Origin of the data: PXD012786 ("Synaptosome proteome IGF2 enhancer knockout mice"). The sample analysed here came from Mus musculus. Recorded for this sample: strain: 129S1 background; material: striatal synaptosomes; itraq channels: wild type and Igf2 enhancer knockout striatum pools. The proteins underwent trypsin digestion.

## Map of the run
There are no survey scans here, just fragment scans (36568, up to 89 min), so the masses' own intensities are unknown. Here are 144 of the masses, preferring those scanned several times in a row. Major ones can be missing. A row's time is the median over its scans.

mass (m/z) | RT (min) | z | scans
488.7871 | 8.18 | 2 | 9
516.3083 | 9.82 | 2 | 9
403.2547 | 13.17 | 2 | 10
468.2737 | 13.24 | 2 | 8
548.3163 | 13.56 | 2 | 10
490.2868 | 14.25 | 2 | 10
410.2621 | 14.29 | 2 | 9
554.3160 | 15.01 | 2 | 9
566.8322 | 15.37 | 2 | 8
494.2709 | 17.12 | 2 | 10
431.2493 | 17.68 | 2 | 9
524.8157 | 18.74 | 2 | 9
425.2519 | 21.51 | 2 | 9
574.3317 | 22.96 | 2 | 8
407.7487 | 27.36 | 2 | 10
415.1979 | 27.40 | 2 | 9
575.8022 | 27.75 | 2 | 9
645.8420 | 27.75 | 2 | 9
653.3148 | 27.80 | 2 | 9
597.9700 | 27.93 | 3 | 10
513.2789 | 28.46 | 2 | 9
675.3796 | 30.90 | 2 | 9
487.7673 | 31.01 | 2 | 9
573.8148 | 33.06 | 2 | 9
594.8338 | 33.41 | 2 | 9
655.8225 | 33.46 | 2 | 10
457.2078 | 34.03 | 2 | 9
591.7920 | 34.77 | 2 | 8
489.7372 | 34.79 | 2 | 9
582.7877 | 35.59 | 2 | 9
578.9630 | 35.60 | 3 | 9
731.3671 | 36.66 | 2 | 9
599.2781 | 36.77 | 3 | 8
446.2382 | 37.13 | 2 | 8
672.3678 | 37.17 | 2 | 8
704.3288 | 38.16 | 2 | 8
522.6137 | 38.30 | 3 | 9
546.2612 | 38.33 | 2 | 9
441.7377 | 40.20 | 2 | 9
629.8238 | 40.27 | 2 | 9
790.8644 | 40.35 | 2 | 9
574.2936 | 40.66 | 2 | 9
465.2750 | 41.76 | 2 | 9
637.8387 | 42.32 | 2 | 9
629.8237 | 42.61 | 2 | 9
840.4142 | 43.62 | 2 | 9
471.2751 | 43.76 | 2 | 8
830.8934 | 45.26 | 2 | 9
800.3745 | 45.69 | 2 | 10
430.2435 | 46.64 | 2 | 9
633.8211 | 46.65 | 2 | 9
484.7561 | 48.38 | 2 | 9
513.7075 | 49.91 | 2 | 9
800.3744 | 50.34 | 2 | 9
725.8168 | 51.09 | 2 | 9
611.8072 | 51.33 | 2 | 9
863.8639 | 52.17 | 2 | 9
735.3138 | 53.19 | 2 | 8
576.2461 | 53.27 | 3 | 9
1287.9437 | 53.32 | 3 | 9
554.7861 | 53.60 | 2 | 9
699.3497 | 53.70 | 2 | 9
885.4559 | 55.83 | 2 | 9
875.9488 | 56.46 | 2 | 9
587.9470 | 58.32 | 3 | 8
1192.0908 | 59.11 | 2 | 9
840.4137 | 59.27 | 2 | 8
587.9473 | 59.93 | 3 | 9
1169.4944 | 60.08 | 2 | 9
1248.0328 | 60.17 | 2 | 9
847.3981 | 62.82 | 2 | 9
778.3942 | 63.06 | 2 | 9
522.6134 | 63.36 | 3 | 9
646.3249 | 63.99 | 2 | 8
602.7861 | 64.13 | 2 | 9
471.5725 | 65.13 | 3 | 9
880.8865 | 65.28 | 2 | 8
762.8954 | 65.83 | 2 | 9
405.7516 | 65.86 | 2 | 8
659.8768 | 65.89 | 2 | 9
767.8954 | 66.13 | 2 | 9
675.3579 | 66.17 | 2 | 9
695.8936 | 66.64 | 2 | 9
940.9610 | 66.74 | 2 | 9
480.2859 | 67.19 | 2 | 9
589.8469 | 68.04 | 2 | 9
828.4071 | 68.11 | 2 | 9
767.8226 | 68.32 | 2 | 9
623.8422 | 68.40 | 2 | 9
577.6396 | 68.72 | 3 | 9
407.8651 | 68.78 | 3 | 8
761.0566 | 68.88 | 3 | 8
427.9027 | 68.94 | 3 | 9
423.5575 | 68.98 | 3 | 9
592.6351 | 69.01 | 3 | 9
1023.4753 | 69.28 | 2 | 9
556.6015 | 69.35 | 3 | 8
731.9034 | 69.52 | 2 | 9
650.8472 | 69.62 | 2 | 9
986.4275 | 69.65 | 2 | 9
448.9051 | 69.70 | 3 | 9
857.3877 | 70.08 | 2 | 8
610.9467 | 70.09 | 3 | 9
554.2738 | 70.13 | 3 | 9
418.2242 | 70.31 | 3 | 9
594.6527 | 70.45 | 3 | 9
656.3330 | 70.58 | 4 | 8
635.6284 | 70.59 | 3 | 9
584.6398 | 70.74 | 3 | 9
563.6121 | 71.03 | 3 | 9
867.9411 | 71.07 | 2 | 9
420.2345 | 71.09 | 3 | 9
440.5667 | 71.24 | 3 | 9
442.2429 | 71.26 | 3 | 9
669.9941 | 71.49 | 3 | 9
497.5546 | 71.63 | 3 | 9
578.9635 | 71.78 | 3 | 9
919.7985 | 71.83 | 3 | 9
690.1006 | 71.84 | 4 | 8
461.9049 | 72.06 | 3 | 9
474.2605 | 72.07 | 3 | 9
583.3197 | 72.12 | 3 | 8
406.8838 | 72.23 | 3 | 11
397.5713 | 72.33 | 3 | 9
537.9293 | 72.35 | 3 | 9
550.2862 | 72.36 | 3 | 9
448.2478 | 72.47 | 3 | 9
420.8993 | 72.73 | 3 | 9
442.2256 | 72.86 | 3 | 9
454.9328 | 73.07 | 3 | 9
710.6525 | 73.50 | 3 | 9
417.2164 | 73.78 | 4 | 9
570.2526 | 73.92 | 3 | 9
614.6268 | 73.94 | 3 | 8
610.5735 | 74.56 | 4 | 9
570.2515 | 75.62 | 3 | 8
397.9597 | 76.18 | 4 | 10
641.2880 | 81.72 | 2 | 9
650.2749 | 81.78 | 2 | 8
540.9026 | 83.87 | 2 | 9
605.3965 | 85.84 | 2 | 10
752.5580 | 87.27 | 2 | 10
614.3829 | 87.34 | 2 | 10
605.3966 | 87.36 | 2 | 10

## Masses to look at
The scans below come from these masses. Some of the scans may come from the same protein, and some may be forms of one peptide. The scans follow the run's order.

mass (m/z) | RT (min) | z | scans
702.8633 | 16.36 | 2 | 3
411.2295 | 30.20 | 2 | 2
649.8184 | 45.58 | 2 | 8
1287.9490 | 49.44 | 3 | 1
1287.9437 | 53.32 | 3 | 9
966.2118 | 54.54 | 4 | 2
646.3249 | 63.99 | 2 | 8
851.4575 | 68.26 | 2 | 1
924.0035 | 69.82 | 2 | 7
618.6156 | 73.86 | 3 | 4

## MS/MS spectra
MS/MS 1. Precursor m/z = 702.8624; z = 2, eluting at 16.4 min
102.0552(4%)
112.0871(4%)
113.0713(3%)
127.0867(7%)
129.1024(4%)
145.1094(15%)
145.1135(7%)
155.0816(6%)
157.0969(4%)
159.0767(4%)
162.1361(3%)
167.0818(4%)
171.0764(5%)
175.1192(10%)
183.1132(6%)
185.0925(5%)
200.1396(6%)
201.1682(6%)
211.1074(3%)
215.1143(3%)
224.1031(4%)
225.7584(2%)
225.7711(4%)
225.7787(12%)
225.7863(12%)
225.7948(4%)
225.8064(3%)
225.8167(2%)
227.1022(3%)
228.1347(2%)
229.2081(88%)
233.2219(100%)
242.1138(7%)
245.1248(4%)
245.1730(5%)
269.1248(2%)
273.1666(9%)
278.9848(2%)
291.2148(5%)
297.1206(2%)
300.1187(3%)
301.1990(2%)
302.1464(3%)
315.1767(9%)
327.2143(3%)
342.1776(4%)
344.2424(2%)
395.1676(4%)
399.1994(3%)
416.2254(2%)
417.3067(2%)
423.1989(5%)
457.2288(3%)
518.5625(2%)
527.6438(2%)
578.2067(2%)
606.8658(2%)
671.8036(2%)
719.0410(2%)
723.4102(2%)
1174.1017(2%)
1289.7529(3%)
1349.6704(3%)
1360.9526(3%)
Putative IDs: {"[+144.1021]-QVESTASAAGPSR": "weak"}
Assignments: intact tag at 145.1094; y1 at 175.1192; b1 at 273.1666; a1 at 245.1730; y3-NH3 at 342.1776; immonium R-NH3 at 112.0871; y2-NH3 at 245.1248; immonium E at 102.0552; y4-NH3 at 399.1994; y4 at 416.2254; a2 at 344.2424

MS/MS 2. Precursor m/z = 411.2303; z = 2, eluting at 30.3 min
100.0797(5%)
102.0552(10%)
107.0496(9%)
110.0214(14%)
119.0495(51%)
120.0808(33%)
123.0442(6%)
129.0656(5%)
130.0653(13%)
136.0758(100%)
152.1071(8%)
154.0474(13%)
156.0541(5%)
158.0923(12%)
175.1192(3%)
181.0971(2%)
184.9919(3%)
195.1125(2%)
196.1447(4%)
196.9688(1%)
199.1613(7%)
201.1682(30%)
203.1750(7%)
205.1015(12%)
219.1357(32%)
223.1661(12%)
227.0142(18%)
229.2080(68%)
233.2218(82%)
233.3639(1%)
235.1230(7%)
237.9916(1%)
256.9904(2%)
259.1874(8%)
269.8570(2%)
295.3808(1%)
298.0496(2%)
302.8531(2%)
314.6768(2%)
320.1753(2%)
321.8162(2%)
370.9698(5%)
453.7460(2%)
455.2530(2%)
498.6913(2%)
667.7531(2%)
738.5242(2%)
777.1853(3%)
Putative IDs: no confident match

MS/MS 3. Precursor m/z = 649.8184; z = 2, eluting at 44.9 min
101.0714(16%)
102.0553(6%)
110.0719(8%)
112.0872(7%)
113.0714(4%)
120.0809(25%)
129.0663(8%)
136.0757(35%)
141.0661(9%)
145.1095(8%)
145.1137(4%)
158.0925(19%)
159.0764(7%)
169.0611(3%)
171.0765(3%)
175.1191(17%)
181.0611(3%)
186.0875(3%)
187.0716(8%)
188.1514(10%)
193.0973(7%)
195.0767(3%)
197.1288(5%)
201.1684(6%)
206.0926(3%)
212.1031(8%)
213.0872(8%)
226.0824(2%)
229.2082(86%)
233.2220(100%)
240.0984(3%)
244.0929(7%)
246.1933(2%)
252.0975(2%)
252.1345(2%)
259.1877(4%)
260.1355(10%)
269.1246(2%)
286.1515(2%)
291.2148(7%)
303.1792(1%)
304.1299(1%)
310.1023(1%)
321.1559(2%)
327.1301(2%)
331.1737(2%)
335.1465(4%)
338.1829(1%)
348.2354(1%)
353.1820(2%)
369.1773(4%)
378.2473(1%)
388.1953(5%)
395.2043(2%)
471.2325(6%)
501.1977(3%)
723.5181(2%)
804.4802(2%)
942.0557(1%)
Putative IDs: {"[+144.1021]-DAGM[+15.9949]QLQGYR": "moderate"}
Assignments: immonium Y at 136.0757; y1-NH3 at 158.0925; y1 at 175.1191; immonium Q at 101.0714; b1 at 260.1355; intact tag at 145.1095; immonium R-NH3 at 112.0872; b4-CH4SO at 471.2325; b3 at 388.1953; y3 at 395.2043; y2-NH3 at 321.1559; b2 at 331.1737; a2 at 303.1792; y2 at 338.1829

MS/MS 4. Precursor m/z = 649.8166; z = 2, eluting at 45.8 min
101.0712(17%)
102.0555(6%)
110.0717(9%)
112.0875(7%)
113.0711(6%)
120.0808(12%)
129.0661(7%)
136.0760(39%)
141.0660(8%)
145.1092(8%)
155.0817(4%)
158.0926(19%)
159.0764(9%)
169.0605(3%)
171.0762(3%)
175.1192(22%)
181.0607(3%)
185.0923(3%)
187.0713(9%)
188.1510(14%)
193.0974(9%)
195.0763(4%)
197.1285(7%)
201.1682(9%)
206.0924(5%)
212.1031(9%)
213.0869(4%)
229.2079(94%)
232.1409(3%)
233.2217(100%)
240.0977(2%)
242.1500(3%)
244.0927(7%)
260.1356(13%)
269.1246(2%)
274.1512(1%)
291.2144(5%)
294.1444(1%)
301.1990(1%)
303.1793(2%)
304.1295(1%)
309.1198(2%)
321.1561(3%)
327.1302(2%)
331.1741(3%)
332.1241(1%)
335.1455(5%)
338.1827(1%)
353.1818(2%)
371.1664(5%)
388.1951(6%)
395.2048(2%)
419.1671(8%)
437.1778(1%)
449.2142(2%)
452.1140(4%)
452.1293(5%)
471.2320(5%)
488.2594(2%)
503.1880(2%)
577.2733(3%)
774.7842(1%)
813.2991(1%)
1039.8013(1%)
Putative IDs: {"[+144.1021]-DAGM[+15.9949]QLQGYR": "weak"}
Assignments: immonium Y at 136.0760; y1 at 175.1192; y1-NH3 at 158.0926; immonium Q at 101.0712; b1 at 260.1356; intact tag at 145.1092; immonium R-NH3 at 112.0875; b3 at 388.1951; b4-CH4SO at 471.2320; b2 at 331.1741; y2-NH3 at 321.1561; a1 at 232.1409; a2 at 303.1793; y3 at 395.2048; y2 at 338.1827

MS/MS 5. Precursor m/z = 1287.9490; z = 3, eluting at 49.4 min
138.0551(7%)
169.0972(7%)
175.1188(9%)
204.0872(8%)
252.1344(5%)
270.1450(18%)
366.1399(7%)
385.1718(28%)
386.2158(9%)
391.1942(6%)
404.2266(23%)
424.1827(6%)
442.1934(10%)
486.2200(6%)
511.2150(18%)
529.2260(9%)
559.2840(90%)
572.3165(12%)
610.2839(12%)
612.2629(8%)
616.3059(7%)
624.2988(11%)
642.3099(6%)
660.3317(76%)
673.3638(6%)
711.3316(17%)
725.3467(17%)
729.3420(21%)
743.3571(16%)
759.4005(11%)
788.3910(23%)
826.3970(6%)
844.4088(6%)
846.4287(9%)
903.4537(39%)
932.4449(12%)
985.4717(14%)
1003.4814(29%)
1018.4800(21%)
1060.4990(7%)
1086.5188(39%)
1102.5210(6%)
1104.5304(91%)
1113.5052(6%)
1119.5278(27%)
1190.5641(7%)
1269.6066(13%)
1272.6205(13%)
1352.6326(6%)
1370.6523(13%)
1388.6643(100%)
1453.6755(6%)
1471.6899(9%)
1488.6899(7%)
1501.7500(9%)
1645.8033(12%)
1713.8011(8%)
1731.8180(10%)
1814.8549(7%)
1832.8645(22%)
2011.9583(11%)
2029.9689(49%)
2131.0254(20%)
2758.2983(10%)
Putative IDs: {"[+144.1021]-SATPATDGSATPATDGSVTPATDGSITPATDGSVTPATDR": "very strong"}
Assignments: y14 at 1388.6643; b11 at 1104.5304; y5 at 559.2840; y6 at 660.3317; y21 at 2029.9689; y9 at 903.4537; b11-H2O at 1086.5188; b10 at 1003.4814; PATD internal at 385.1718; y11 at 1119.5278; b3 at 404.2266; b7 at 788.3910; b19 at 1832.8645; y10 at 1018.4800; y22 at 2131.0254; ATP internal at 270.1450; b10-H2O at 985.4717; y14-H2O at 1370.6523; b13 at 1272.6205; y13-H2O at 1269.6066; b5 at 572.3165; y17 at 1645.8033; b9 at 932.4449; y21-H2O at 2011.9583; y7 at 759.4005; PATDG internal at 442.1934; b18 at 1731.8180; y29 at 2758.2983; b3-H2O at 386.2158; PATDGS internal at 529.2260; y15 at 1501.7500; y8 at 846.4287; y1 at 175.1188; b18-H2O at 1713.8011; PA internal at 169.0972; b19-H2O at 1814.8549; b15 at 1488.6899; y12 at 1190.5641; b6 at 673.3638; y3 at 391.1942; ATP-H2O internal at 252.1344

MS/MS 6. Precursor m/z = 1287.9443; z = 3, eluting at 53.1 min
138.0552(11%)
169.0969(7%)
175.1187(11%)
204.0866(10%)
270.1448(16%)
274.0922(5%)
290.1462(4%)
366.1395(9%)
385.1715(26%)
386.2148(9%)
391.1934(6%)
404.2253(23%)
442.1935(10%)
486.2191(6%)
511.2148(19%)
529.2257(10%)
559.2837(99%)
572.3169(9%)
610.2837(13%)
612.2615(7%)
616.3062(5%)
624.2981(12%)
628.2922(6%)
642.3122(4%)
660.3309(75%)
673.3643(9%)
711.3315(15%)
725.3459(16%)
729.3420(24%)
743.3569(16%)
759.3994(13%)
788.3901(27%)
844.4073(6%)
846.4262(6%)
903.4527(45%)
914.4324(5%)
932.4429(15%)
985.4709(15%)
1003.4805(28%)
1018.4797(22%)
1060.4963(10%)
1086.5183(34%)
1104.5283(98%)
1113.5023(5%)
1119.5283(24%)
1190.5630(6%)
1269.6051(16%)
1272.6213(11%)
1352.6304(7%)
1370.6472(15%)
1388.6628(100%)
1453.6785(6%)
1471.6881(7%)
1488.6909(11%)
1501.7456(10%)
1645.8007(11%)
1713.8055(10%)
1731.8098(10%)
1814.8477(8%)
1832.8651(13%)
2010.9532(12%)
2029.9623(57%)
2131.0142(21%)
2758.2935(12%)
Same precursor as scan 5, but 4 min later. Shared peaks include scan 5's y11, y12, y14, y15, y17, y21, y22 and y29.
Putative IDs: {"[+144.1021]-SATPATDGSATPATDGSVTPATDGSITPATDGSVTPATDR": "very strong"}
Assignments: y14 at 1388.6628; y5 at 559.2837; b11 at 1104.5283; y6 at 660.3309; y21 at 2029.9623; y9 at 903.4527; b11-H2O at 1086.5183; b10 at 1003.4805; b7 at 788.3901; PATD internal at 385.1715; y11 at 1119.5283; b3 at 404.2253; y10 at 1018.4797; y22 at 2131.0142; ATP internal at 270.1448; y13-H2O at 1269.6051; b10-H2O at 985.4709; b9 at 932.4429; y14-H2O at 1370.6472; y7 at 759.3994; b19 at 1832.8651; y29 at 2758.2935; b15 at 1488.6909; b13 at 1272.6213; y17 at 1645.8007; y1 at 175.1187; PATDG internal at 442.1935; b18 at 1731.8098; PATDGS internal at 529.2257; y15 at 1501.7456; b18-H2O at 1713.8055; b5 at 572.3169; b3-H2O at 386.2148; b6 at 673.3643; b19-H2O at 1814.8477; PA internal at 169.0969; y8 at 846.4262; y3 at 391.1934; y12 at 1190.5630; b9-H2O at 914.4324; y2 at 290.1462

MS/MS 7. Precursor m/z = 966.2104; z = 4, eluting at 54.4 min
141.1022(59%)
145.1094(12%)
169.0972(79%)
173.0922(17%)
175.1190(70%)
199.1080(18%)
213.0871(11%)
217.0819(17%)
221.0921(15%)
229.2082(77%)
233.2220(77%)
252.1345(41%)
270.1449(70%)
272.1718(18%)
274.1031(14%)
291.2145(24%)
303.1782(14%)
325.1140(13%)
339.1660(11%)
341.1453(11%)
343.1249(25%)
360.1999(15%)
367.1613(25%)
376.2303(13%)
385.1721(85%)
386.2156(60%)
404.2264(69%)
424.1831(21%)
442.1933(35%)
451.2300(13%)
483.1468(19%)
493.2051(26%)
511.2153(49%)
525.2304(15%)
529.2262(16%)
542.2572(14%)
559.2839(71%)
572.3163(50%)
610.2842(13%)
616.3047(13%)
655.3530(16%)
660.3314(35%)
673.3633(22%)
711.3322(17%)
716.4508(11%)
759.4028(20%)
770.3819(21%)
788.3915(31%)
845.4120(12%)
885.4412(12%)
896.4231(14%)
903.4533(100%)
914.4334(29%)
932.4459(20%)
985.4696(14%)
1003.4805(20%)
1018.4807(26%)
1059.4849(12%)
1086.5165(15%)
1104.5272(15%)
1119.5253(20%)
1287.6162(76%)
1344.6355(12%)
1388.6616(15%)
The same neutral mass as scan 6, in a different charge state. Recurring here: scan 6's y1, y5, y6, y7, y9, y10, y11 and y14.
Putative IDs: {"[+144.1021]-SATPATDGSATPATDGSVTPATDGSITPATDGSVTPATDR": "strong"}
Assignments: y9 at 903.4533; PATD internal at 385.1721; PA internal at 169.0972; y13 at 1287.6162; y5 at 559.2839; y1 at 175.1190; ATP internal at 270.1449; b3 at 404.2264; b3-H2O at 386.2156; PA-CO internal at 141.1022; b5 at 572.3163; ATP-H2O internal at 252.1345; PATDG internal at 442.1933; y6 at 660.3314; b7 at 788.3915; b9-H2O at 914.4334; y10 at 1018.4807; b6 at 673.3633; b7-H2O at 770.3819; y7 at 759.4028; b9 at 932.4459; y11 at 1119.5253; b10 at 1003.4805; TP internal at 199.1080; TD internal at 217.0819; AT internal at 173.0922; b6-H2O at 655.3530; PATDGS internal at 529.2262; b11-H2O at 1086.5165; b11 at 1104.5272; y14 at 1388.6616; b2 at 303.1782; y5-NH3 at 542.2572; TDG internal at 274.1031; b10-H2O at 985.4696; a3 at 376.2303; b8 at 845.4120; intact tag at 145.1094; y9-H2O at 885.4412

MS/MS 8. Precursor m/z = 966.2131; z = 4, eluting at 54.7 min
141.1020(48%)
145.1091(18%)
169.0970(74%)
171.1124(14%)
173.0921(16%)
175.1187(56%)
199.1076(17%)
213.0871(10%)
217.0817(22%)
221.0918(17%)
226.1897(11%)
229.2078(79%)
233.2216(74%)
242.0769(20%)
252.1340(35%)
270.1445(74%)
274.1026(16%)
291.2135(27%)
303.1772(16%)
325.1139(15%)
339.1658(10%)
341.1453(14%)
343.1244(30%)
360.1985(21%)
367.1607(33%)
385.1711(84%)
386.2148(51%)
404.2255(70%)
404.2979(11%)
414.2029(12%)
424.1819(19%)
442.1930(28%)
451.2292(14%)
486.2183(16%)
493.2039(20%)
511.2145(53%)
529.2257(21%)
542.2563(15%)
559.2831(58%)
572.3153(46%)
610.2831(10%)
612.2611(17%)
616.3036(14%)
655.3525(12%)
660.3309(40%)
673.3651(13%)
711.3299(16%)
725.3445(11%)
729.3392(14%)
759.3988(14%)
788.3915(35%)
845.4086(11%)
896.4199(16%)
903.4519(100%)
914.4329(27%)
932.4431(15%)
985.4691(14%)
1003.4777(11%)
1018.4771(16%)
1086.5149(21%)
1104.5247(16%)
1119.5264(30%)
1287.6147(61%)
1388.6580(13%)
The same neutral mass as scan 5, at another charge, but 5 min later. The peaks in common include that scan's y1, y5, y6, y7, y9, y10, y11 and y14.
Putative IDs: {"[+144.1021]-SATPATDGSATPATDGSVTPATDGSITPATDGSVTPATDR": "strong"}
Assignments: y9 at 903.4519; PATD internal at 385.1711; ATP internal at 270.1445; PA internal at 169.0970; b3 at 404.2255; y13 at 1287.6147; y5 at 559.2831; y1 at 175.1187; b3-H2O at 386.2148; PA-CO internal at 141.1020; b5 at 572.3153; y6 at 660.3309; b7 at 788.3915; ATP-H2O internal at 252.1340; y11 at 1119.5264; PATDG internal at 442.1930; b9-H2O at 914.4329; TD internal at 217.0817; b11-H2O at 1086.5149; PATDGS internal at 529.2257; intact tag at 145.1091; TP internal at 199.1076; b2 at 303.1772; y10 at 1018.4771; TDG internal at 274.1026; AT internal at 173.0921; b11 at 1104.5247; y5-NH3 at 542.2563; b9 at 932.4431; y7 at 759.3988; TP-CO internal at 171.1124; b10-H2O at 985.4691; y14 at 1388.6580; b6 at 673.3651; b6-H2O at 655.3525; b10 at 1003.4777; b8 at 845.4086

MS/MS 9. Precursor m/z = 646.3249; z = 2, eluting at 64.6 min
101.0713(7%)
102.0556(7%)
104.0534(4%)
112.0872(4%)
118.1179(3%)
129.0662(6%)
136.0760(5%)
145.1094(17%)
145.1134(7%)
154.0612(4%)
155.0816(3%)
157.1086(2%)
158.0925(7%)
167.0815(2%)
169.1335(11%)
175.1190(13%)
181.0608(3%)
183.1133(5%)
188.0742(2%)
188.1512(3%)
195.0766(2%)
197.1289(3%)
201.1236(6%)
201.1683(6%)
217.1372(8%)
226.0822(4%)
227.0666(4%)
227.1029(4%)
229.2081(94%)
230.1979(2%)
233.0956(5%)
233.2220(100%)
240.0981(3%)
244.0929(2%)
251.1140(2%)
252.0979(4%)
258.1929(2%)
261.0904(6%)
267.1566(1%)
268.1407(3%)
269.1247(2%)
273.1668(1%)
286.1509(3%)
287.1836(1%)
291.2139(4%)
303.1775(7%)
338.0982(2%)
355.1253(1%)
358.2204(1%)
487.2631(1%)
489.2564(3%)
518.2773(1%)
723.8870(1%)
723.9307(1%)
Putative IDs: {"[+144.1021]-LMEVEQDQR": "weak"}
Assignments: intact tag at 145.1094; y1 at 175.1190; immonium E at 102.0556; immonium Q at 101.0713; y1-NH3 at 158.0925; y2 at 303.1775; immonium M at 104.0534; immonium R-NH3 at 112.0872; y2-NH3 at 286.1509; a1 at 230.1979; b1 at 258.1929; y1-H2O at 157.1086; b3 at 518.2773

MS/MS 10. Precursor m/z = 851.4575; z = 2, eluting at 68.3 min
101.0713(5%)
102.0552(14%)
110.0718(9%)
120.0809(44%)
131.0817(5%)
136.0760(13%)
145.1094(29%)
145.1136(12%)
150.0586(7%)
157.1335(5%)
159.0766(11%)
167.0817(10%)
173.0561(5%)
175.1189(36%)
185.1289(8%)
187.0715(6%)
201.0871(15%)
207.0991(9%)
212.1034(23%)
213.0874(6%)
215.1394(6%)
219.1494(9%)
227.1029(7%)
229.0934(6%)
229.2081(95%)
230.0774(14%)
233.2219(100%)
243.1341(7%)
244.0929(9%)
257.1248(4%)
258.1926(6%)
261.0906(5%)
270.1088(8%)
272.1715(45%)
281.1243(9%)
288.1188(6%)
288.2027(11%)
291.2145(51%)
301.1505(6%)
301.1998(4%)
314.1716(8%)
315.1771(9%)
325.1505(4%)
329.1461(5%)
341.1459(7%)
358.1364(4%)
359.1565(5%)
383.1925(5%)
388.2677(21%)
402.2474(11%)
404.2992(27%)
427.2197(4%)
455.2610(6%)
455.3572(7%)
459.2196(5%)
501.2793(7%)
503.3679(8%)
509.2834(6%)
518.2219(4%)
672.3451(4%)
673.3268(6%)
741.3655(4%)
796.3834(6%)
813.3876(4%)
Putative IDs: {"ASAELALGENNEVLK[+144.1021]": "weak"}
Assignments: y1 at 291.2145; intact tag at 145.1094; y2 at 404.2992; b3-H2O at 212.1034; immonium E at 102.0552; b2 at 159.0766; y3 at 503.3679; b4-H2O at 341.1459; b4 at 359.1565; a2 at 131.0817

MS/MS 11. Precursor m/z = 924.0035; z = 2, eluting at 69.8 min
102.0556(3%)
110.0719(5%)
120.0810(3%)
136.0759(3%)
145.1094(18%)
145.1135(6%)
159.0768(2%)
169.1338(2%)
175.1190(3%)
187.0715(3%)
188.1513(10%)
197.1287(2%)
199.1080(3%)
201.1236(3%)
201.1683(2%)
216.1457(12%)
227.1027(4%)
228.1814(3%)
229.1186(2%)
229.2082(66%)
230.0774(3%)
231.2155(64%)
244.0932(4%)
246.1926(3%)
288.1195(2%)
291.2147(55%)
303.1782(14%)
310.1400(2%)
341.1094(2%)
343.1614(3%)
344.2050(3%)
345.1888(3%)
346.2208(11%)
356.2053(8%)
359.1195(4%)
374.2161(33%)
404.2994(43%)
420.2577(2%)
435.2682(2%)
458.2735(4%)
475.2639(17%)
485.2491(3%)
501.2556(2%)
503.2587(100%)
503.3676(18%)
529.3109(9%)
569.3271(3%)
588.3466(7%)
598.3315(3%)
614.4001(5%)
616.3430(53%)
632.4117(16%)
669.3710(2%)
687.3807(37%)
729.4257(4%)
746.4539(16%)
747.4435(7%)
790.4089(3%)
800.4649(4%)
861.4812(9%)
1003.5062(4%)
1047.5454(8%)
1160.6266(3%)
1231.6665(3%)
Putative IDs: {"[+144.1021]-ASAELALGEN[+0.9840]NEVLK[+144.1021]": "moderate", "[+144.1021]-ASAELALGENN[+0.9840]EVLK[+144.1021]": "very weak"}
Assignments (best match): b4 at 503.2587; y1 at 291.2147; b5 at 616.3430; y2 at 404.2994; b6 at 687.3807; b3 at 374.2161; intact tag at 145.1094; y3 at 503.3676; a4 at 475.2639; y5 at 746.4539; y4 at 632.4117; b2 at 303.1782; b1 at 216.1457; a3 at 346.2208; a1 at 188.1513; y6 at 861.4812; y8 at 1047.5454; b3-H2O at 356.2053; a5 at 588.3466; y4-H2O at 614.4001; b7 at 800.4649; y5-NH3 at 729.4257; NE internal at 244.0932; EN[+0.9840]N internal at 359.1195; immonium E at 102.0556; NEV internal at 343.1614; N[+0.9840]N internal at 230.0774; y9 at 1160.6266; b5-H2O at 598.3315; y10 at 1231.6665; GE internal at 187.0715; b4-H2O at 485.2491; EV-CO internal at 201.1236; SAE internal at 288.1195; SA internal at 159.0768; EV internal at 229.1186; EN[+0.9840]N-H2O internal at 341.1094; b6-H2O at 669.3710

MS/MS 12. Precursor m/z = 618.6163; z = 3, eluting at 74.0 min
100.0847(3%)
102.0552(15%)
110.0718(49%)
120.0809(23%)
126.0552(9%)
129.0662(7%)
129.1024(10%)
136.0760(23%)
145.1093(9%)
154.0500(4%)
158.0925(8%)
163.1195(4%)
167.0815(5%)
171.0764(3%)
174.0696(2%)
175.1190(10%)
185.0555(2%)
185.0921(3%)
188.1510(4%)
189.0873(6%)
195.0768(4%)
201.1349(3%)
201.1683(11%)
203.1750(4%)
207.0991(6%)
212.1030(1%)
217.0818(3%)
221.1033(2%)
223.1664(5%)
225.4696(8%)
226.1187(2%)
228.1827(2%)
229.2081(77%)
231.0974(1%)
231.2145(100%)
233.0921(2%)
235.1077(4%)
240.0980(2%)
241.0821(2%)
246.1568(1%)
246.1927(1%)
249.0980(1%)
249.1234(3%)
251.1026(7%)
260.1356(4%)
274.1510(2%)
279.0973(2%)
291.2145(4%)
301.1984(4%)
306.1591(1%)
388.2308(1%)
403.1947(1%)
Putative IDs: unidentified

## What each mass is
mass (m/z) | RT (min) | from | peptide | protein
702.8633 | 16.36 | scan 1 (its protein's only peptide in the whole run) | [+144.1021]-QVESTASAAGPSR (only a guess) | Septin9, if the peptide is right (rests on one peptide)
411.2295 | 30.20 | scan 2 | unknown | -
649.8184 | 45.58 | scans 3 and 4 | [+144.1021]-DAGM[+15.9949]QLQGYR (uncertain) | Got2, if the peptide is right
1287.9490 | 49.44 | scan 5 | [+144.1021]-SATPATDGSATPATDGSVTPATDGSITPATDGSVTPATDR | Camkv
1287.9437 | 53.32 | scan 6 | [+144.1021]-SATPATDGSATPATDGSVTPATDGSITPATDGSVTPATDR | Camkv
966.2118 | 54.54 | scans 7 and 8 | [+144.1021]-SATPATDGSATPATDGSVTPATDGSITPATDGSVTPATDR | Camkv
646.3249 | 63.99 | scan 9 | [+144.1021]-LMEVEQDQR (only a guess) | Camkv, if the peptide is right
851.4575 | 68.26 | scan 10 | ASAELALGENNEVLK[+144.1021] (uncertain) | Got2, if the peptide is right
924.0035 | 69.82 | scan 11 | [+144.1021]-ASAELALGEN[+0.9840]NEVLK[+144.1021] (site uncertain) | Got2
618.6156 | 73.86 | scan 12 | unknown | -